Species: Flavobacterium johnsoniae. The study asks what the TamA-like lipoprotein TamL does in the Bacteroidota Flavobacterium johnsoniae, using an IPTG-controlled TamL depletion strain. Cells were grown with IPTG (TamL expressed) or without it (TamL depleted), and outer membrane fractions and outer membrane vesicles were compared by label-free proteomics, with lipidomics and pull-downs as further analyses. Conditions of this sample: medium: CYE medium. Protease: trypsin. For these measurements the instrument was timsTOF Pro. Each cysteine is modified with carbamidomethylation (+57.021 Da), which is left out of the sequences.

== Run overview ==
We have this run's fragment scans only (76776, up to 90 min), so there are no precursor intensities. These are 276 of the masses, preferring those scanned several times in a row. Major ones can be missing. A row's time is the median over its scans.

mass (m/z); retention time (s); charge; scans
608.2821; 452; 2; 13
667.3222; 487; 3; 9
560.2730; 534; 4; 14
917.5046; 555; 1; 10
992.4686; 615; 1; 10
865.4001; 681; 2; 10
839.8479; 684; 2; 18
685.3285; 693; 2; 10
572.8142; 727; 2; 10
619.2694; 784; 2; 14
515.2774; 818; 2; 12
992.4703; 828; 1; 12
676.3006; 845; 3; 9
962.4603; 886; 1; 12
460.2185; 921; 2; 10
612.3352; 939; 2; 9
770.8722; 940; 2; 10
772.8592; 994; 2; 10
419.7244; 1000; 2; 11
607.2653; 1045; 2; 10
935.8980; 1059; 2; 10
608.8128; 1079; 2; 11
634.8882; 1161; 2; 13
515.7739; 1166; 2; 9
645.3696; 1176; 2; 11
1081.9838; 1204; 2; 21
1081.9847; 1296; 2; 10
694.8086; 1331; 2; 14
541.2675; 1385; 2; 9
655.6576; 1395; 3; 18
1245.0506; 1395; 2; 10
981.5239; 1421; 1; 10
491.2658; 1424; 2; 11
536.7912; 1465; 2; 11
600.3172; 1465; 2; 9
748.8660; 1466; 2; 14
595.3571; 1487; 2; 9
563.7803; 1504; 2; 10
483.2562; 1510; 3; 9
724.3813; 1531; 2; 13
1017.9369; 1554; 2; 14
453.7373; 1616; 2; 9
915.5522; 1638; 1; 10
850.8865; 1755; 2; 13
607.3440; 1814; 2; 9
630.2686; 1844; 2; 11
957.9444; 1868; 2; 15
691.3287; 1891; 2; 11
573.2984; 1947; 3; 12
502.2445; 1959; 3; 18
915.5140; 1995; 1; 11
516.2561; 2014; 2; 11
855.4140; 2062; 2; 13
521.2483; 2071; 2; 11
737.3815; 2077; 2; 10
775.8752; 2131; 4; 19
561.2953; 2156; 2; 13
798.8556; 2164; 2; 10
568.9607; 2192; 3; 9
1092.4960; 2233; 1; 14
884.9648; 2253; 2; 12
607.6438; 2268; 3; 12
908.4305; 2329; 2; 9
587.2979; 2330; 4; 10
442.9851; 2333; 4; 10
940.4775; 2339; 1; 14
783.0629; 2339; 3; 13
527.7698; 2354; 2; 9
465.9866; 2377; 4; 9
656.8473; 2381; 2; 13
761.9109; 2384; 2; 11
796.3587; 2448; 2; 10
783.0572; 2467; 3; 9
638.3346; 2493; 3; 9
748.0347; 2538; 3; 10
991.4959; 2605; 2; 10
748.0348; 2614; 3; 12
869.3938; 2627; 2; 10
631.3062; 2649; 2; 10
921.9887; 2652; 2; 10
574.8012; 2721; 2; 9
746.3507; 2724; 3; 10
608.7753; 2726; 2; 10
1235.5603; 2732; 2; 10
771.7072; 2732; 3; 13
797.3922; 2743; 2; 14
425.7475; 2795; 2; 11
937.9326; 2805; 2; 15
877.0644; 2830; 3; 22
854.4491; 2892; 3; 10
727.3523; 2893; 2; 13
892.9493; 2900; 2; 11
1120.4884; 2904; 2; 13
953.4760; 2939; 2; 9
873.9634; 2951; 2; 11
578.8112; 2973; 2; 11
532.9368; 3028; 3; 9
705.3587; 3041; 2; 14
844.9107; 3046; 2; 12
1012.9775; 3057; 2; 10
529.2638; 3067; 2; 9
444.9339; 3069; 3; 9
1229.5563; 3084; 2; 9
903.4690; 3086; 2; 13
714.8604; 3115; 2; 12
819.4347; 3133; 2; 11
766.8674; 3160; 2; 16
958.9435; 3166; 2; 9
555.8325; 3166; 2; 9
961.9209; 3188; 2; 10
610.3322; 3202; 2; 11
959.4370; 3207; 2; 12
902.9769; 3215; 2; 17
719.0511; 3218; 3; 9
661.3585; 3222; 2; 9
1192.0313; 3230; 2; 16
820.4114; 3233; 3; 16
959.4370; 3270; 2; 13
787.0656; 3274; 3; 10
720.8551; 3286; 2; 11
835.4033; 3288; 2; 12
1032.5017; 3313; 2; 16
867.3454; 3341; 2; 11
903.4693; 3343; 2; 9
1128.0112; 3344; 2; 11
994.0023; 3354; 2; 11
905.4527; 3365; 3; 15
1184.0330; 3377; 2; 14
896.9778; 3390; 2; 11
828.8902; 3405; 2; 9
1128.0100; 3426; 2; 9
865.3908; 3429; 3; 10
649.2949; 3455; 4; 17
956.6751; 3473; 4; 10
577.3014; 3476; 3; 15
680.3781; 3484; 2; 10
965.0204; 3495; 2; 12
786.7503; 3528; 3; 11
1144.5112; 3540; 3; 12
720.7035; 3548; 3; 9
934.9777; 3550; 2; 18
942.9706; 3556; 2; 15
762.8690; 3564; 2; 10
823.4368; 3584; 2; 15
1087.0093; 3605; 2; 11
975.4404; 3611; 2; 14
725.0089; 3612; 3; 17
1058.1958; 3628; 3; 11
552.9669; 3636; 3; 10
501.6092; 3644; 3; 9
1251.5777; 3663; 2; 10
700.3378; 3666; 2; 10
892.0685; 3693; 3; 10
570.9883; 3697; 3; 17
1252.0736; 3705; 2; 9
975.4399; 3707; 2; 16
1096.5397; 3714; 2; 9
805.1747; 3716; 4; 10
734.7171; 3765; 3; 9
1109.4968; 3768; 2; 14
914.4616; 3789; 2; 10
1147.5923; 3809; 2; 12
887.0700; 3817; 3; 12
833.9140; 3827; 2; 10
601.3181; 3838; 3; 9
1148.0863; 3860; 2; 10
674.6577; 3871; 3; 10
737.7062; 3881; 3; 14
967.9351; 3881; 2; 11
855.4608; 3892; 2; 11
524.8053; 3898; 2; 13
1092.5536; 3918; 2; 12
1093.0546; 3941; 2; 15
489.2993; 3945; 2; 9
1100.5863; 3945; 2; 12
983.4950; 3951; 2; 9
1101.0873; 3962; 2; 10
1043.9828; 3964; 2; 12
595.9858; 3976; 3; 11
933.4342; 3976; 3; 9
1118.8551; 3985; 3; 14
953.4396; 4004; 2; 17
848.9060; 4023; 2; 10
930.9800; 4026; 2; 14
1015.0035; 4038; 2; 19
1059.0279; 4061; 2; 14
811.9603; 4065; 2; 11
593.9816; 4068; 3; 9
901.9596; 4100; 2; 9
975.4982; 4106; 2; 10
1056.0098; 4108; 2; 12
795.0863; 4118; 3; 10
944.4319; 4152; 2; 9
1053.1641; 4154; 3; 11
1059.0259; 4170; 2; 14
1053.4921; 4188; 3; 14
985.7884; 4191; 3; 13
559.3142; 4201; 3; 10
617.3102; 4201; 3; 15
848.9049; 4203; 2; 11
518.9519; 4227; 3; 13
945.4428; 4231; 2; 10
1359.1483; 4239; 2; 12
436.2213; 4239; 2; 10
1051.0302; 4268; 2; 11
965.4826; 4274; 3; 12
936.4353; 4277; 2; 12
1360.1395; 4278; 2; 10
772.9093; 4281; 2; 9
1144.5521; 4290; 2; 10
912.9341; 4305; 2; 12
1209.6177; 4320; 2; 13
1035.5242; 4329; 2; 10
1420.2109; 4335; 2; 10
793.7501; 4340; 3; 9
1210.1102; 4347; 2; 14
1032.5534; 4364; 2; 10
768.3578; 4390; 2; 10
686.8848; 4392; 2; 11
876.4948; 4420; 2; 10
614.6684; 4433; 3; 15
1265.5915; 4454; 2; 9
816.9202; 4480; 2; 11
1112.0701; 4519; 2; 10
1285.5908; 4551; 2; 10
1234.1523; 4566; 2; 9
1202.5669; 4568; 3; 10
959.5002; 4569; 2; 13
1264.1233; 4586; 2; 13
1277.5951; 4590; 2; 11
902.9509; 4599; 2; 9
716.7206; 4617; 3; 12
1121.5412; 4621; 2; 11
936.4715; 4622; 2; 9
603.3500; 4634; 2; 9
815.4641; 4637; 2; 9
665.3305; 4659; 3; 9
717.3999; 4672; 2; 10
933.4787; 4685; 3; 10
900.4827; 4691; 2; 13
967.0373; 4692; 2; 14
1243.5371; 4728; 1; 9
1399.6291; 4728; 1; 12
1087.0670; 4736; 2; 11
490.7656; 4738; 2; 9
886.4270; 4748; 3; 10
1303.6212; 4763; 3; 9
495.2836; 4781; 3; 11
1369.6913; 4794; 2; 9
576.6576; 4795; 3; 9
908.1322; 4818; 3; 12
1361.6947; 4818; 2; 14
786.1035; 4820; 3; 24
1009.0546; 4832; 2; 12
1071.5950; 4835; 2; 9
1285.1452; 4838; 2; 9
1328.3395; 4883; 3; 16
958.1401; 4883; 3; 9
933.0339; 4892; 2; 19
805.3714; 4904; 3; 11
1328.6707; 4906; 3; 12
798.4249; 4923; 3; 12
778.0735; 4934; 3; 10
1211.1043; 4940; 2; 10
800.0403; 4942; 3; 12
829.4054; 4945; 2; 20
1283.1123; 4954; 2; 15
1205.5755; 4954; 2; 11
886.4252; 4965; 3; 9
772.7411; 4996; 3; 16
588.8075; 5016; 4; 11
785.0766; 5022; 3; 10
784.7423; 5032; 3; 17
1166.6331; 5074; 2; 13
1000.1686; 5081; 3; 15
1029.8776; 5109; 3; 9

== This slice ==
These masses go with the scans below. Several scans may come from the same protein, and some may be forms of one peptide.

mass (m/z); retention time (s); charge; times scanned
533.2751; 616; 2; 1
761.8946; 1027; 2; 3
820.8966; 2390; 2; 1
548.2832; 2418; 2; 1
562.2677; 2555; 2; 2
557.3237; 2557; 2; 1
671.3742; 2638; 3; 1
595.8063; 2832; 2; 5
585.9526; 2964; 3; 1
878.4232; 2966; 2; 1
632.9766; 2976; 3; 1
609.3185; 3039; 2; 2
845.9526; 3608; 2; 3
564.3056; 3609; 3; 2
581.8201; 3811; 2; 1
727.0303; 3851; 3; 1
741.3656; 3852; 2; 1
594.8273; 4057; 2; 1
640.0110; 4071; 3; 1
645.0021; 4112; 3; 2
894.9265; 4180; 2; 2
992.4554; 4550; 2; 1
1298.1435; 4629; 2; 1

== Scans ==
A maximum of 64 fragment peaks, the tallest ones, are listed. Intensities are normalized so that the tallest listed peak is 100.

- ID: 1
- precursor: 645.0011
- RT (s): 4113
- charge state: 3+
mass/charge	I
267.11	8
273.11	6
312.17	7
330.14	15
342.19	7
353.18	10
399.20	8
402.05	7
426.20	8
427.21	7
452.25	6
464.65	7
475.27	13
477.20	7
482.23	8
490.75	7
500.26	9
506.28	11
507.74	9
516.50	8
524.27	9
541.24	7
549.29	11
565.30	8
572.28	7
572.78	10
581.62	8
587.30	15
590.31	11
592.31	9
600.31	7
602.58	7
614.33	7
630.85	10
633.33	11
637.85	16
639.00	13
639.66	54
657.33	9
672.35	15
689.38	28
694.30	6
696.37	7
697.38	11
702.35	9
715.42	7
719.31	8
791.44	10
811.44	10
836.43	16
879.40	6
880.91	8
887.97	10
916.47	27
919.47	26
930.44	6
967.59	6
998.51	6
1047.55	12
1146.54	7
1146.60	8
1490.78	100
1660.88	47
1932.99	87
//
Fragment assignments: y5+ 590.31; y6+ +V 689.38; y8+ +ET 919.47; y9+ +Q 1047.55; y9++ 524.27; y10+ +V 1146.60; y11++ +K 637.85; y13+ +TD 1490.78; y15+ +GL 1660.88; y16++ +N 887.97; y16+++ 592.31; y17++ +G 916.47; b4+ 330.14; b11++ 572.28; b13++ +TV 672.35; b5-NH3+ 426.20; parent-H2O+++ 639.00; parent+ 1932.99
Peptide candidates:
1) TGNGLTDKVQETVDNLTK | 99%
Protein: DUF6298 domain-containing protein (Fjoh_4090, A5FCG5)

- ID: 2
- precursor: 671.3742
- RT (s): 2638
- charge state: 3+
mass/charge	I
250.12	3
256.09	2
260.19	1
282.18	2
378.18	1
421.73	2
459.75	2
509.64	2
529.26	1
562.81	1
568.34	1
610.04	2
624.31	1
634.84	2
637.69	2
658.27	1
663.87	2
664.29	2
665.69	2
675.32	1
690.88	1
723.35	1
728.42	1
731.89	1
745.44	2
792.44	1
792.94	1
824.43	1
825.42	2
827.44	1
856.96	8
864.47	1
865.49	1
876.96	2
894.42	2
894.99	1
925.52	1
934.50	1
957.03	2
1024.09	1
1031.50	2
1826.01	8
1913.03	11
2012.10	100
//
Fragment assignments: y7+ 745.44; y12++ 663.87; y14++ +EK 792.44; y15++ +E 856.96; y16+ +L 1826.01; y17+ +S 1913.03; y17++ 957.03; b7++ 421.73; b12++ 690.88; b16++ 876.96; y7-NH3+ 728.42; b3-H2O+ 282.18; parent-NH3+++ 665.69; parent+ 2012.10; y14++ iso1 792.94
Peptide candidates:
1) VSLEEKRPQAELTAEALK | 99%
Protein: Candidate beta-glycosidase Glycoside hydrolase family 3 (Fjoh_3389, A5FEH0)

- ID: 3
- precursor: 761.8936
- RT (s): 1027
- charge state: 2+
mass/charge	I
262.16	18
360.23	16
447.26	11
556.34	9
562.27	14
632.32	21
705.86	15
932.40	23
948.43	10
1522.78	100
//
Fragment assignments: y5+ 562.27; y8+ +QEE 948.43; b3+ +IFV 360.23; b4+ +S 447.26; parent+ 1522.78
Peptide candidates:
1) IFVSKQEEDATQK | 90%
Protein: DUF6298 domain-containing protein (Fjoh_4090, A5FCG5)

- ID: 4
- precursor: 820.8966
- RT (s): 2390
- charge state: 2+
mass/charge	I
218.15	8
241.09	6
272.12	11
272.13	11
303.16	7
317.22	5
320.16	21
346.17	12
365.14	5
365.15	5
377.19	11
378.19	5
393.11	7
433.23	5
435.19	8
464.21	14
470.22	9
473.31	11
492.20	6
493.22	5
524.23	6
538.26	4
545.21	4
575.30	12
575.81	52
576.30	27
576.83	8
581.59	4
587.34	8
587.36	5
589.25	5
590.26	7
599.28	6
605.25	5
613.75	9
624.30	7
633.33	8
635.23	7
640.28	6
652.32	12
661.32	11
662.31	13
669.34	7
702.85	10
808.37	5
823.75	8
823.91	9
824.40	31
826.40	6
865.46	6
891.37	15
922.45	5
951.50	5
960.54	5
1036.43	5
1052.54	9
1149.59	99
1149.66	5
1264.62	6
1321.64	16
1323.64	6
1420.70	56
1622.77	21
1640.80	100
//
Fragment assignments: y2+ +AK 218.15; y3+ +V 317.22; y5+ +GV 473.31; y6+ +N 587.34; y9+ +SNY 951.50; y10+ +T 1052.54; y11+ +P 1149.59; y11++ 575.30; y12+ +D 1264.62; y13+ +G 1321.64; y13++ 661.32; y14+ +V 1420.70; b3+ +GYV 320.16; b4+ +G 377.19; b5+ +D 492.20; b6+ +P 589.25; b9+ +TSN 891.37; y12-NH3++ 624.30; y13-H2O++ 652.32; b10-H2O+ 1036.43; a5+ 464.21; parent+ 1640.80; int VGD 272.13; int YVGD 435.19
Peptide candidates:
1) GYVGDPTSNYNGVVAK | 99%
Protein: Candidate beta-glycosidase Glycoside hydrolase family 3 (Fjoh_3389, A5FEH0)

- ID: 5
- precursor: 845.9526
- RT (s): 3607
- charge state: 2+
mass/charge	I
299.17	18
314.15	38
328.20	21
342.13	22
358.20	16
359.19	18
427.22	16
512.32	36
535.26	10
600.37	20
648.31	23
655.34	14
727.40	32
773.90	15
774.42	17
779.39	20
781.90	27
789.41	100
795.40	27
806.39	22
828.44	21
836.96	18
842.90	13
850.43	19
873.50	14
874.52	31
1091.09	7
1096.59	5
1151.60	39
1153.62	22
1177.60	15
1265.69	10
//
Fragment assignments: y3+ +PDK 359.19; y5+ +LK 600.37; y7+ +SS 774.42; y8+ +V 873.50; y10+ +DY 1151.60; y14++ 789.41; b4+ 427.22; b6+ +ID 655.34; a3+ 328.20; parent-H2O++ 836.96; int NAI 299.17; int QNA 314.15
Peptide candidates:
1) IQNAIDYVSSLKPDK | 99%
Protein: DUF6298 domain-containing protein (Fjoh_4090, A5FCG5)

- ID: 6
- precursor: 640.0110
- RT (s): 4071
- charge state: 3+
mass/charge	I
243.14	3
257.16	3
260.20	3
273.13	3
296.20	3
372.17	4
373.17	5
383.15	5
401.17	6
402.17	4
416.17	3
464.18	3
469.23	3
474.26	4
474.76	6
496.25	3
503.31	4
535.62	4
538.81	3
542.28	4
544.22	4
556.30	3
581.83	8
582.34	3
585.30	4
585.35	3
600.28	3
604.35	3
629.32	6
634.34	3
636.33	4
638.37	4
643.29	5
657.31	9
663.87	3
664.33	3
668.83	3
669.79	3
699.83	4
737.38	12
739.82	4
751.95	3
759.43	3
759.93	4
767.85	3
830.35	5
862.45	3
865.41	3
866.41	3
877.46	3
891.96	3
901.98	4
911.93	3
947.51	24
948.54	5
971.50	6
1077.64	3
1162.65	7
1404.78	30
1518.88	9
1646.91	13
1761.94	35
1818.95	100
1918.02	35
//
Fragment assignments: y2+ +IK 260.20; y5+ +DNF 636.33; y6+ +T 737.38; y8+ +PL 947.51; y8++ 474.26; y10+ +SK 1162.65; y10++ 581.83; y11++ +I 638.37; y12+ +E 1404.78; y13++ +I 759.43; y14+ +E 1646.91; y15+ +D 1761.94; y16+ +G 1818.95; b4+ 401.17; b6+ +IE 643.29; b9+ +ISK 971.50; b4-H2O+ 383.15; b16-H2O++ 877.46; a4+ 373.17; parent-NH3+++ 634.34; parent+ 1918.02; int EIE 372.17; y13++ iso1 759.93
Peptide candidates:
1) VGDEIEISKPLTDNFIK | 99%
Protein: DUF6298 domain-containing protein (Fjoh_4090, A5FCG5)

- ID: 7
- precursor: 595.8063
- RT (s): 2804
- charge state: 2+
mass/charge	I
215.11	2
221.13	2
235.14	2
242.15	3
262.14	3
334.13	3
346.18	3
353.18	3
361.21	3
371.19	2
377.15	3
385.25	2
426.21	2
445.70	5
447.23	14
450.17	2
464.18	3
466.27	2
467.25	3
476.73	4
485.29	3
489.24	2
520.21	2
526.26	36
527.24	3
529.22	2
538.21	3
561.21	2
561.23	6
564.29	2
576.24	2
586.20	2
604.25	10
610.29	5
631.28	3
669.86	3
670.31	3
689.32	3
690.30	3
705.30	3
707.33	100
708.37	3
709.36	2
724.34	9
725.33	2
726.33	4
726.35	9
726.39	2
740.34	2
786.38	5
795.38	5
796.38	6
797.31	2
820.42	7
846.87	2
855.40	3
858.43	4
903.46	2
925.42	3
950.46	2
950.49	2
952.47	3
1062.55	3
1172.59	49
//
Fragment assignments: y2+ +DK 262.14; y4+ +GQ 447.23; y5+ +Y 610.29; y6+ +P 707.33; y7+ +L 820.42; y9+ +LE 1062.55; b2+ +QL 242.15; b3+ +E 371.19; y6-H2O+ 689.32; y6-NH3+ 690.30; b3-H2O+ 353.18; b4-H2O+ 466.27; b4-NH3+ 467.25; b5-NH3+ 564.29; b6-H2O+ 726.39; int YGQD 464.18; int PYGQD 561.23
Peptide candidates:
1) QLELPYGQDK | 99%
Protein: Candidate beta-glycosidase Glycoside hydrolase family 3 (Fjoh_3389, A5FEH0)

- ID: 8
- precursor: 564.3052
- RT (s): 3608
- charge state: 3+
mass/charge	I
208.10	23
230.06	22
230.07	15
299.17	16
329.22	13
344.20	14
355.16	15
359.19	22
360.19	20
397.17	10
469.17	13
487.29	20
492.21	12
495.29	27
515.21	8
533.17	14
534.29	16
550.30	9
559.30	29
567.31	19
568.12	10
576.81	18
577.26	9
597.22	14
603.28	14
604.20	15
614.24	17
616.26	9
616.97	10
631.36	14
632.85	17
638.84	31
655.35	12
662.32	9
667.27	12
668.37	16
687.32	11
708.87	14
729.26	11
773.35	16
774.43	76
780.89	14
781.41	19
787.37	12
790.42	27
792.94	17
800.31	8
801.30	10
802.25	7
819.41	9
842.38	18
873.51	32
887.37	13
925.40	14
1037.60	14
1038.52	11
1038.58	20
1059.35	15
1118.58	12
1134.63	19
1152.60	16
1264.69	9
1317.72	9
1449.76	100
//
Same neutral mass as scan 5, at another charge and at about the same time. The peaks in common include that scan's b6+, y3+, y7+ and y8+.
Fragment assignments: y3+ +PDK 359.19; y4+ +K 487.29; y6++ +SL 344.20; y7+ +S 774.43; y8+ +V 873.51; y11+ +IDY 1264.69; y11++ 632.85; y12++ +A 668.37; y13+ +N 1449.76; b6+ 655.35; y10-H2O++ 567.31; y12-H2O+ 1317.72; y14-NH3++ 780.89; int NAI 299.17; int SLK 329.22
Peptide candidates:
1) IQNAIDYVSSLKPDK | 99%
Protein: DUF6298 domain-containing protein (Fjoh_4090, A5FCG5)

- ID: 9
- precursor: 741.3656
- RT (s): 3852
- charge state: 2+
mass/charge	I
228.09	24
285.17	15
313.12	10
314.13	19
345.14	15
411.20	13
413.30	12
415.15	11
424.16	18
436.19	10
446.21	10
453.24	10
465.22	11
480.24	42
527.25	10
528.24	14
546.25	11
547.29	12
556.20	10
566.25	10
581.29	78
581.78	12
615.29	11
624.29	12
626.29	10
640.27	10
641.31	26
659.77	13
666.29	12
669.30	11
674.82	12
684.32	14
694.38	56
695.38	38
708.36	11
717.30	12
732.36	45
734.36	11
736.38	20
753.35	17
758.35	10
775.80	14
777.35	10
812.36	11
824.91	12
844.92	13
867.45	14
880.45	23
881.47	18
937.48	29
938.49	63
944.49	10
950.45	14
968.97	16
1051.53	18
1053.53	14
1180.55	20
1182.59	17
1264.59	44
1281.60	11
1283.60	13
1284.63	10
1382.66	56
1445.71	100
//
Fragment assignments: y4+ 480.24; y5+ +T 581.29; y6+ +L 694.38; y7+ +W 880.45; y8+ +G 937.48; y9+ +N 1051.53; y10+ +E 1180.55; y11+ +T 1281.60; y11++ 641.31; y12+ +T 1382.66; y10-H2O++ 581.78; y11-NH3+ 1264.59; b5-H2O+ 527.25; b5-NH3+ 528.24; parent-H2O++ 732.36; int TEN 345.14
Peptide candidates:
1) VTTENGWLTFEGK | 99%
Protein: DUF6298 domain-containing protein (Fjoh_4090, A5FCG5)

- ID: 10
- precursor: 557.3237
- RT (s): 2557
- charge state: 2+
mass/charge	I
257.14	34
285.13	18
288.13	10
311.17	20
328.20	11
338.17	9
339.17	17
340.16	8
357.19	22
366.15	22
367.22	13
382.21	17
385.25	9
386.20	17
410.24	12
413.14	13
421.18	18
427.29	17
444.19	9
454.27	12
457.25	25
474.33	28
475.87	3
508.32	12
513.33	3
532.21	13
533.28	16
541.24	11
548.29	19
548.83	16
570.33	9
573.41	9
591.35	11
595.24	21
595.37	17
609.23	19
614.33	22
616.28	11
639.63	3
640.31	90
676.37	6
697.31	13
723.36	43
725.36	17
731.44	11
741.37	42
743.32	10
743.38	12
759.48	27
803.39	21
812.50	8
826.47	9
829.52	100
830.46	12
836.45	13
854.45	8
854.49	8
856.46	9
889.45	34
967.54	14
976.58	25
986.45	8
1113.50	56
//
Fragment assignments: y4+ 474.33; y9+ 829.52; y10+ +F 976.58; b2+ +HF 285.13; b6+ 541.24; b8+ +VT 741.37; b9+ +I 854.45; b10+ +L 967.54; y9-NH3+ 812.50; b3-H2O+ 338.17; b8-H2O+ 723.36; b9-H2O+ 836.45; a2+ 257.14; int AVTI 385.25; int VTIL 427.29
Peptide candidates:
1) HFAGGAVTILK | 99%
Protein: DUF6298 domain-containing protein (Fjoh_4090, A5FCG5)

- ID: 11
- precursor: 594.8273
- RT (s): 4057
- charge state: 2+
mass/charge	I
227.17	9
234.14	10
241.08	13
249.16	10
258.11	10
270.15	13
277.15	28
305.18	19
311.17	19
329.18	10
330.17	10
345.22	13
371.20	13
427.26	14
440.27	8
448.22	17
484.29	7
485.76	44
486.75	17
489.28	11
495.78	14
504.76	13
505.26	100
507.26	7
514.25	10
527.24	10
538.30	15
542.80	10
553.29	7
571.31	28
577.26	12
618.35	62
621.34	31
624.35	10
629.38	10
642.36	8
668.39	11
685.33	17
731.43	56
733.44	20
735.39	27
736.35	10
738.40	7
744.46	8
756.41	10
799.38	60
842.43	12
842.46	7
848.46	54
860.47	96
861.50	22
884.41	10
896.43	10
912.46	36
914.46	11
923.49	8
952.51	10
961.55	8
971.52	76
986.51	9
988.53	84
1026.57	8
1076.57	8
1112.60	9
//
Fragment assignments: y2+ +SK 234.14; y3+ +A 305.18; y5+ +AE 505.26; y6+ +I 618.35; y7+ +L 731.43; y8+ +E 860.47; y9+ +Q 988.53; b3+ +SLQ 329.18; b5+ +EL 571.31; y8-H2O+ 842.46; y9-NH3+ 971.52; y9-H2O++ 485.76; y10-NH3++ 542.80; b3-H2O+ 311.17; b5-H2O+ 553.29; b7-NH3+ 738.40; int QE 258.11
Peptide candidates:
1) SLQELIAEASK | 99%
Protein: DUF6298 domain-containing protein (Fjoh_4090, A5FCG5)
Likely interfering peptide: YLLNM[Oxidation]SYLR (2+), giving y4+ 538.30; y5+ 685.33; y6+ 799.38; y7+ 912.46

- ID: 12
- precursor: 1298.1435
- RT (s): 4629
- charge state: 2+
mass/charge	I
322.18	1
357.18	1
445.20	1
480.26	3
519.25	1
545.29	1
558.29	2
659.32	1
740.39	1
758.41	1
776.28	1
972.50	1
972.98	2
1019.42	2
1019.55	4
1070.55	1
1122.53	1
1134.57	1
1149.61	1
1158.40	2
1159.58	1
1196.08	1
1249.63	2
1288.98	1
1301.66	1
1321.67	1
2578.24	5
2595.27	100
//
Fragment assignments: y2+ +FR 322.18; y4+ +AS 480.26; y9+ 1019.55; y11+ +TE 1249.63; b4+ 445.20; b5+ +I 558.29; b7+ +TV 758.41; b7-H2O+ 740.39; parent+ 2595.27
Peptide candidates:
1) TSQQITVEDCIATEPISEIASFR | 90%
Protein: DUF6298 domain-containing protein (Fjoh_4090, A5FCG5)

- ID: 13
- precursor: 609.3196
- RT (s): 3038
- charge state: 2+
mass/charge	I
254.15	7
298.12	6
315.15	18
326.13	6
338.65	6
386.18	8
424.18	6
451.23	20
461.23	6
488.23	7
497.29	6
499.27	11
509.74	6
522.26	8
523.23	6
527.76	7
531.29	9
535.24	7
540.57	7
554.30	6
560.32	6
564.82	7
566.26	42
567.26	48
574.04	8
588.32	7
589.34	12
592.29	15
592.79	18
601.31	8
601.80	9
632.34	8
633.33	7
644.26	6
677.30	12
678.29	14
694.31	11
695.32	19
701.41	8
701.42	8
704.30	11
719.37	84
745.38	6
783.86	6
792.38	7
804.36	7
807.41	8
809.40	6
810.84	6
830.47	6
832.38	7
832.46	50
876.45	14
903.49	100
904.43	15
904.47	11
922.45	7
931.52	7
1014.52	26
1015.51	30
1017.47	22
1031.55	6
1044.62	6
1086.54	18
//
Fragment assignments: y5+ 632.34; y6+ +S 719.37; y7+ +I 832.46; y8+ +A 903.49; y9+ +Q 1031.55; b2+ +WQ 315.15; b3+ +A 386.18; b4+ +I 499.27; y9-NH3+ 1014.52; b2-NH3+ 298.12; y9-NH3+ iso1 1015.51
Peptide candidates:
1) WQAISIENTR | 99%
Protein: DUF6298 domain-containing protein (Fjoh_4090, A5FCG5)

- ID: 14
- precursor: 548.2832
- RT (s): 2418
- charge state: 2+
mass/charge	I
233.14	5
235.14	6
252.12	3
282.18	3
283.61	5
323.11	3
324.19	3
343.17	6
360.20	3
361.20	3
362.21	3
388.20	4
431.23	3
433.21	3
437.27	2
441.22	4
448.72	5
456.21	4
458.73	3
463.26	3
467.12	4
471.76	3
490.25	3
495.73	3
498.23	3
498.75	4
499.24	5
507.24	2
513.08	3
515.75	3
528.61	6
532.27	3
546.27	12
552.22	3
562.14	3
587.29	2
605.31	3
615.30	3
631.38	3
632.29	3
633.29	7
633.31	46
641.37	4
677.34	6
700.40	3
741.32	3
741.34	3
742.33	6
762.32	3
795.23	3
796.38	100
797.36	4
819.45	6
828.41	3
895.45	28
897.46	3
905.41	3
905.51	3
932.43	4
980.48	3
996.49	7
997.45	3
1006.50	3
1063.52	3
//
Fragment assignments: y3+ +QGR 360.20; y4+ +W 546.27; y5+ +S 633.31; y6+ +Y 796.38; y7+ +V 895.45; y8+ +T 996.49; y8++ 498.75; b4+ 463.26; y3-NH3+ 343.17; y5-H2O+ 615.30; b3-H2O+ 282.18; b5-H2O+ 532.27
Peptide candidates:
1) VTVYSWQGR | 99%
Protein: DUF6298 domain-containing protein (Fjoh_4090, A5FCG5)

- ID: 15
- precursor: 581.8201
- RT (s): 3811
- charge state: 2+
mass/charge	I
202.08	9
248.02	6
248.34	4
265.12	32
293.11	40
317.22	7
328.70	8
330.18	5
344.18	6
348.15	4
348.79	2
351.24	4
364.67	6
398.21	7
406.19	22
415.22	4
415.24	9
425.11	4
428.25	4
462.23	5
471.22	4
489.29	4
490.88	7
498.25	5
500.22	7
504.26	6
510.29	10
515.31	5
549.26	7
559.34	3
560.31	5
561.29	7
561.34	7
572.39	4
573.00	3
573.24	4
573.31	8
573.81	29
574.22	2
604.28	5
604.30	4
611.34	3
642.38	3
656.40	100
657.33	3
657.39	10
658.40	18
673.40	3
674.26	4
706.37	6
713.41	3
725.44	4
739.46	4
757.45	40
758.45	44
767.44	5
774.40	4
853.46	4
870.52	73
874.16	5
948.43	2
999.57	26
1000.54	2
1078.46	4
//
Fragment assignments: y3+ +GLK 317.22; y5+ +LE 559.34; y6+ +P 656.40; y6++ 328.70; y7+ +T 757.45; y8+ +I 870.52; y9+ +E 999.57; b2+ +YE 293.11; b3+ +I 406.19; b5+ +TP 604.30; y4-H2O+ 428.25; a2+ 265.12; parent-NH3++ 573.31; int EIT 344.18
Peptide candidates:
1) YEITPLEGLK | 99%
Protein: Candidate beta-glycosidase Glycoside hydrolase family 3 (Fjoh_3389, A5FEH0)

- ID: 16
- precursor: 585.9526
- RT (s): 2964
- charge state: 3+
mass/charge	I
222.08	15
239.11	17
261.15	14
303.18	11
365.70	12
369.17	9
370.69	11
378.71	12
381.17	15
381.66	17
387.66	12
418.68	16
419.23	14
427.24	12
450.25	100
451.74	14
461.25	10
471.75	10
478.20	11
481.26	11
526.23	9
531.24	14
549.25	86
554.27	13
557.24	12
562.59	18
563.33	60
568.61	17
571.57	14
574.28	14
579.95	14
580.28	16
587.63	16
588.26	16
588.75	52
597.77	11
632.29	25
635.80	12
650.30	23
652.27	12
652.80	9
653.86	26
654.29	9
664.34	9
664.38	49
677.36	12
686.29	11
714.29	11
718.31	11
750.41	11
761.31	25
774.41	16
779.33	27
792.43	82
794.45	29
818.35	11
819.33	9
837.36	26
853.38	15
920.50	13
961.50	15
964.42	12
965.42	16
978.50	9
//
Fragment assignments: y2+ +QR 303.18; y3+ +F 450.25; y4+ +L 563.33; y5+ +T 664.38; y6+ +Q 792.43; y7+ +Q 920.50; b2+ +HT 239.11; b4+ +FY 549.25; b5+ +T 650.30; b6+ +E 779.33; b7++ +G 418.68; b8+ +Q 964.42; y6-H2O+ 774.41; y7-H2O++ 451.74; b4-H2O+ 531.24; b5-H2O+ 632.29; b6-H2O+ 761.31; b6-H2O++ 381.17; b7-H2O+ 818.35; b10-H2O++ 588.26; b10-NH3++ 588.75; parent-H2O+++ 579.95; parent-NH3+++ 580.28
Peptide candidates:
1) HTFYTEGQQTLFQR | 99%
Protein: DUF6298 domain-containing protein (Fjoh_4090, A5FCG5)

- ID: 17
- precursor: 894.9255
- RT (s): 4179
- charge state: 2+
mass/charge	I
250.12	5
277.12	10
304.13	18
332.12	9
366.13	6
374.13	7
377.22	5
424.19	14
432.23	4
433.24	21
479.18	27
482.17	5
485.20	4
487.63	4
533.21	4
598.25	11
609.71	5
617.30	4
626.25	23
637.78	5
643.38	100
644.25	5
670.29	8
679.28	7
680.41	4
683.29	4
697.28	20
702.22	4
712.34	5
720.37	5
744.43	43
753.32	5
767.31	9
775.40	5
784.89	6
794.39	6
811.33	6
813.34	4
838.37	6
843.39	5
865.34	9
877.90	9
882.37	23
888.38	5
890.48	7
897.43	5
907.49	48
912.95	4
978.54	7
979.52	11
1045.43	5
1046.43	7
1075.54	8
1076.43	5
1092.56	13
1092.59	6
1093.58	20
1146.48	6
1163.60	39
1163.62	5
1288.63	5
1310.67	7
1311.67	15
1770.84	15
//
Fragment assignments: y4+ 433.24; y6+ +PL 643.38; y7+ +T 744.43; y8+ +Y 907.49; y9+ +A 978.54; y10+ +N 1092.56; y11+ +A 1163.60; y12+ +F 1310.67; y13++ +E 720.37; b4+ 479.18; b5+ +F 626.25; b6+ +A 697.28; b7+ +N 811.33; b8+ +A 882.37; b9+ +Y 1045.43; b10+ +T 1146.48; y10-NH3+ 1075.54; y14-H2O++ 784.89; b3-H2O+ 332.12; b6-H2O+ 679.28; b8-NH3+ 865.34; a5+ 598.25; int FE 277.12; int FEF 424.19
Peptide candidates:
1) DSFEFANAYTPLGTQK | 99%
Protein: DUF6298 domain-containing protein (Fjoh_4090, A5FCG5)

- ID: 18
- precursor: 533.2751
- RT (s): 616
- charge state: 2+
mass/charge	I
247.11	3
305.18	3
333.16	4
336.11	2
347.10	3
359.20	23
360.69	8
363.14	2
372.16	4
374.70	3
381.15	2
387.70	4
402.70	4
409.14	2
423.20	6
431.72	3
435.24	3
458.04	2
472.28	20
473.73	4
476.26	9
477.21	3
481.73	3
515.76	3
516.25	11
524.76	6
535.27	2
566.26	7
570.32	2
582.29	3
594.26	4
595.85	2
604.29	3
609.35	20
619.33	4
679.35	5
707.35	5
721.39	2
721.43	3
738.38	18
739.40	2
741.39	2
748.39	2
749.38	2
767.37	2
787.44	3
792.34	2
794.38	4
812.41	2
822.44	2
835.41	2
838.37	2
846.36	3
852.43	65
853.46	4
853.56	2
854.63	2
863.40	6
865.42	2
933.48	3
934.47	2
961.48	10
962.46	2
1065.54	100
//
Fragment assignments: y3+ +SPR 359.20; y4+ +I 472.28; y5+ +H 609.35; y5++ 305.18; y6+ +E 738.38; y7+ +N 852.43; y8++ +V 476.26; b5+ 594.26; b6+ +I 707.35; b7+ +S 794.38; y6-H2O++ 360.69; y7-NH3+ 835.41; y8-H2O+ 933.48; y8-NH3+ 934.47; a5+ 566.26; a6+ 679.35; parent-NH3++ 524.76; parent+ 1065.54; int NEH 381.15; int HISP 435.24
Peptide candidates:
1) NVNEHISPR | 99%
Protein: DUF6298 domain-containing protein (Fjoh_4090, A5FCG5)

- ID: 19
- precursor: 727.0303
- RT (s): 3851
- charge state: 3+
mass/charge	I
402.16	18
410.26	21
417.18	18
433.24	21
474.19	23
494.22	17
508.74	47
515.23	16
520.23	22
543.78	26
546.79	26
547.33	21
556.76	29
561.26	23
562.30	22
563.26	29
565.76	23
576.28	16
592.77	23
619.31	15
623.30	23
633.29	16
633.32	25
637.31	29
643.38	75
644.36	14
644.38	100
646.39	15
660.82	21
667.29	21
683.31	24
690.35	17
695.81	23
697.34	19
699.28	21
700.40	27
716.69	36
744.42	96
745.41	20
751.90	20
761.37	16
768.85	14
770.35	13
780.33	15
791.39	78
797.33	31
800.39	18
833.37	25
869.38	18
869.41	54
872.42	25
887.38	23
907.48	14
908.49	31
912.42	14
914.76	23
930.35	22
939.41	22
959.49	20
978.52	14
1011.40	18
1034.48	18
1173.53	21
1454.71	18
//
Relative to scan 17, the neutral mass is about 390.23 Da heavier. Shared peaks include scan 17's y4+, y6+, y7+, y8+ and y9+. Shifted by that mass: that scan's b4+ to 869.41 (b7+ here).
Fragment assignments: y4+ 433.24; y6+ +PL 643.38; y7+ +T 744.42; y8+ +Y 907.48; y9+ +A 978.52; y10++ +N 546.79; b7+ 869.41; b8++ +F 508.74; b13++ 768.85; b10-NH3++ 592.77
Peptide candidates:
1) VYKDSFEFANAYTPLGTQK | 90%
Protein: DUF6298 domain-containing protein (Fjoh_4090, A5FCG5)

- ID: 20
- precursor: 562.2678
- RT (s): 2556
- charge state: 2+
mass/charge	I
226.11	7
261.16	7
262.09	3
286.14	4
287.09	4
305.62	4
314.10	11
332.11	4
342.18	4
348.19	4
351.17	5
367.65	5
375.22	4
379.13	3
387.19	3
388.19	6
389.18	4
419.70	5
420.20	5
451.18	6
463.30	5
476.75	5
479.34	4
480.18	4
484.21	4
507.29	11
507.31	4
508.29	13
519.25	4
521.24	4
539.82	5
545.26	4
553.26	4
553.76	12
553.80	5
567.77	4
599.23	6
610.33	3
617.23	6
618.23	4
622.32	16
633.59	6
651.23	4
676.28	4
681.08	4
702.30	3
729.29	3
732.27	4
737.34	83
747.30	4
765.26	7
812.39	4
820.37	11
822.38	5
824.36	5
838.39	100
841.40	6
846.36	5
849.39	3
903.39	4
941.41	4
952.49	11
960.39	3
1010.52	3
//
Fragment assignments: y2+ +NK 261.16; y4+ +FV 507.29; y5+ +D 622.32; y6+ +D 737.34; y7+ +T 838.39; y7++ 419.70; b3+ +GDL 286.14; b4+ +T 387.19; b6+ +DD 617.23; y7-H2O+ 820.37; b5-H2O+ 484.21; b6-H2O+ 599.23; b9-NH3+ 960.39; parent-H2O++ 553.26; parent-NH3++ 553.76; int TDD-H2O 314.10; int TDD 332.11
Peptide candidates:
1) GDLTDDFVNK | 99%
Protein: DUF6298 domain-containing protein (Fjoh_4090, A5FCG5)

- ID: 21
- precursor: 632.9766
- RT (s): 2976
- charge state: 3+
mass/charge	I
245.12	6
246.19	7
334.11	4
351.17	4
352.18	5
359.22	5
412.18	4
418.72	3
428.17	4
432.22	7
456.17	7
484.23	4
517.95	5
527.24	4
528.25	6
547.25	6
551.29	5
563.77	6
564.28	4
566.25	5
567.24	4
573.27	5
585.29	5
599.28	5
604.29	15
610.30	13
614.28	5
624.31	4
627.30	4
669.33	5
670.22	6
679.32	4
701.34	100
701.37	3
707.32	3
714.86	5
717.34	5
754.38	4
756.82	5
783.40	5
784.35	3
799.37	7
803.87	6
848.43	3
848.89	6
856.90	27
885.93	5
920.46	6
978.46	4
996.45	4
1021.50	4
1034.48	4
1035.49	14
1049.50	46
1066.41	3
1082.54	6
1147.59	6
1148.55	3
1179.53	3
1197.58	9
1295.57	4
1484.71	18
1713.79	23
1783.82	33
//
Fragment assignments: y6+ 604.29; y7+ +P 701.34; y7++ 351.17; y8+ +F 848.43; y10+ +GE 1034.48; y16++ 799.37; y17++ +D 856.90; y18+ +A 1783.82; b7+ 679.32; b9++ +AL 432.22; b10+ +G 920.46; b11+ +E 1049.50; y13-H2O++ 669.33; b12-NH3+ 1179.53; a11+ 1021.50; parent-NH3+++ 627.30; int PGGDE 456.17
Peptide candidates:
1) LADNGAHALGEFPGGDEVK | 99%
Protein: Candidate beta-glycosidase Glycoside hydrolase family 3 (Fjoh_3389, A5FEH0)

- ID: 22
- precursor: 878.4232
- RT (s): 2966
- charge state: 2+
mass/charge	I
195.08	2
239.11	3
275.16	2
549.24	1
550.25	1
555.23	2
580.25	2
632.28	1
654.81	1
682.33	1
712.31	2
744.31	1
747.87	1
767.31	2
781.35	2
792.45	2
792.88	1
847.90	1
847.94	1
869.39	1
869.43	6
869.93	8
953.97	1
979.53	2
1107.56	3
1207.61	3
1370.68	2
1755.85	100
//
Fragment assignments: y6+ 792.45; y10+ 1207.61; y11+ +Y 1370.68; b2+ +HT 239.11; b4+ +FY 549.24; b5-H2O+ 632.28; parent-H2O++ 869.43; parent-NH3++ 869.93; parent+ 1755.85
Peptide candidates:
1) HTFYTEGQQTLFQR | 90%
Protein: DUF6298 domain-containing protein (Fjoh_4090, A5FCG5)

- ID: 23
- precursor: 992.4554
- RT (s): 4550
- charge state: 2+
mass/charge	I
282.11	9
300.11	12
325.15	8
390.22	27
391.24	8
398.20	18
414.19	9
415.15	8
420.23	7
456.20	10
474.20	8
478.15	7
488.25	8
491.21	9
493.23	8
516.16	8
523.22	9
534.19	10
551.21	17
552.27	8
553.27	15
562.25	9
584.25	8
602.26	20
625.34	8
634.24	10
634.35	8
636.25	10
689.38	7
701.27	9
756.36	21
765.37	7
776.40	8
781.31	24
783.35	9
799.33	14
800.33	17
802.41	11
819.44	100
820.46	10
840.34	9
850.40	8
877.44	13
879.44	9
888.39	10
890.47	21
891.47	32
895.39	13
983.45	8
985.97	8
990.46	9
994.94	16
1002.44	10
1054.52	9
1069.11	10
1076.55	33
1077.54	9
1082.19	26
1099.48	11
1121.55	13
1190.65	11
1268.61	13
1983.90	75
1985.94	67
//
Fragment assignments: y3+ +GWK 390.22; y5+ +WI 689.38; y6+ +S 776.40; y7+ +T 877.44; b4+ 474.20; b5+ +Q 602.26; b3-H2O+ 325.15; b5-H2O+ 584.25; parent-H2O++ 983.45; parent+ 1983.90
Peptide candidates:
1) EVNMQDFGGETSWIGWK | 90%
Protein: DUF6298 domain-containing protein (Fjoh_4090, A5FCG5)

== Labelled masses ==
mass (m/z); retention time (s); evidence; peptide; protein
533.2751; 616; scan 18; NVNEHISPR; DUF6298 domain-containing protein (A5FCG5)
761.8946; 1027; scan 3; IFVSKQEEDATQK; DUF6298 domain-containing protein (A5FCG5)
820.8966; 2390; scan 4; GYVGDPTSNYNGVVAK; Candidate beta-glycosidase Glycoside hydrolase family 3 (A5FEH0)
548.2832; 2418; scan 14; VTVYSWQGR; DUF6298 domain-containing protein (A5FCG5)
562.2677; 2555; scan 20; GDLTDDFVNK; DUF6298 domain-containing protein (A5FCG5)
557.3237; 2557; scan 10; HFAGGAVTILK; DUF6298 domain-containing protein (A5FCG5)
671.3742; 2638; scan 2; VSLEEKRPQAELTAEALK; Candidate beta-glycosidase Glycoside hydrolase family 3 (A5FEH0)
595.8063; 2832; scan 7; QLELPYGQDK; Candidate beta-glycosidase Glycoside hydrolase family 3 (A5FEH0)
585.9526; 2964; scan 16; HTFYTEGQQTLFQR; DUF6298 domain-containing protein (A5FCG5)
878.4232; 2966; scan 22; HTFYTEGQQTLFQR; DUF6298 domain-containing protein (A5FCG5)
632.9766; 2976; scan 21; LADNGAHALGEFPGGDEVK; Candidate beta-glycosidase Glycoside hydrolase family 3 (A5FEH0)
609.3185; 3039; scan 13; WQAISIENTR; DUF6298 domain-containing protein (A5FCG5)
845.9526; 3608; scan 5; IQNAIDYVSSLKPDK; DUF6298 domain-containing protein (A5FCG5)
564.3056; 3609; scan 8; IQNAIDYVSSLKPDK; DUF6298 domain-containing protein (A5FCG5)
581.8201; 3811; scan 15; YEITPLEGLK; Candidate beta-glycosidase Glycoside hydrolase family 3 (A5FEH0)
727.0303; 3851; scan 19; VYKDSFEFANAYTPLGTQK; DUF6298 domain-containing protein (A5FCG5)
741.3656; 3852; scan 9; VTTENGWLTFEGK; DUF6298 domain-containing protein (A5FCG5)
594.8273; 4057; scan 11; SLQELIAEASK; DUF6298 domain-containing protein (A5FCG5)
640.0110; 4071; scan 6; VGDEIEISKPLTDNFIK; DUF6298 domain-containing protein (A5FCG5)
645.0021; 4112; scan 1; TGNGLTDKVQETVDNLTK; DUF6298 domain-containing protein (A5FCG5)
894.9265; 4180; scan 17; DSFEFANAYTPLGTQK; DUF6298 domain-containing protein (A5FCG5)
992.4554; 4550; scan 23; EVNMQDFGGETSWIGWK; DUF6298 domain-containing protein (A5FCG5)
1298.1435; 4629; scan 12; TSQQITVEDCIATEPISEIASFR; DUF6298 domain-containing protein (A5FCG5)

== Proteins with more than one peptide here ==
- Scans 1, 3, 5, 6, 8, 9, 10, 11, 12, 13, 14, 16, 17, 18, 19, 20, 22 and 23: 16 peptides of DUF6298 domain-containing protein (Fjoh_4090, A5FCG5). These scans cover residues 91-118, 179-197, 208-241, 280-288, 315-324, 335-368, 370-383, 496-504, 553-563, 594-606, 620-629 and 642-659 of its 1061 residues.
- Scans 2, 4, 7, 15 and 21: 5 peptides of Candidate beta-glycosidase Glycoside hydrolase family 3 (Fjoh_3389, A5FEH0). These scans cover residues 409-418, 432-465, 494-503 and 572-590 of its 738 residues.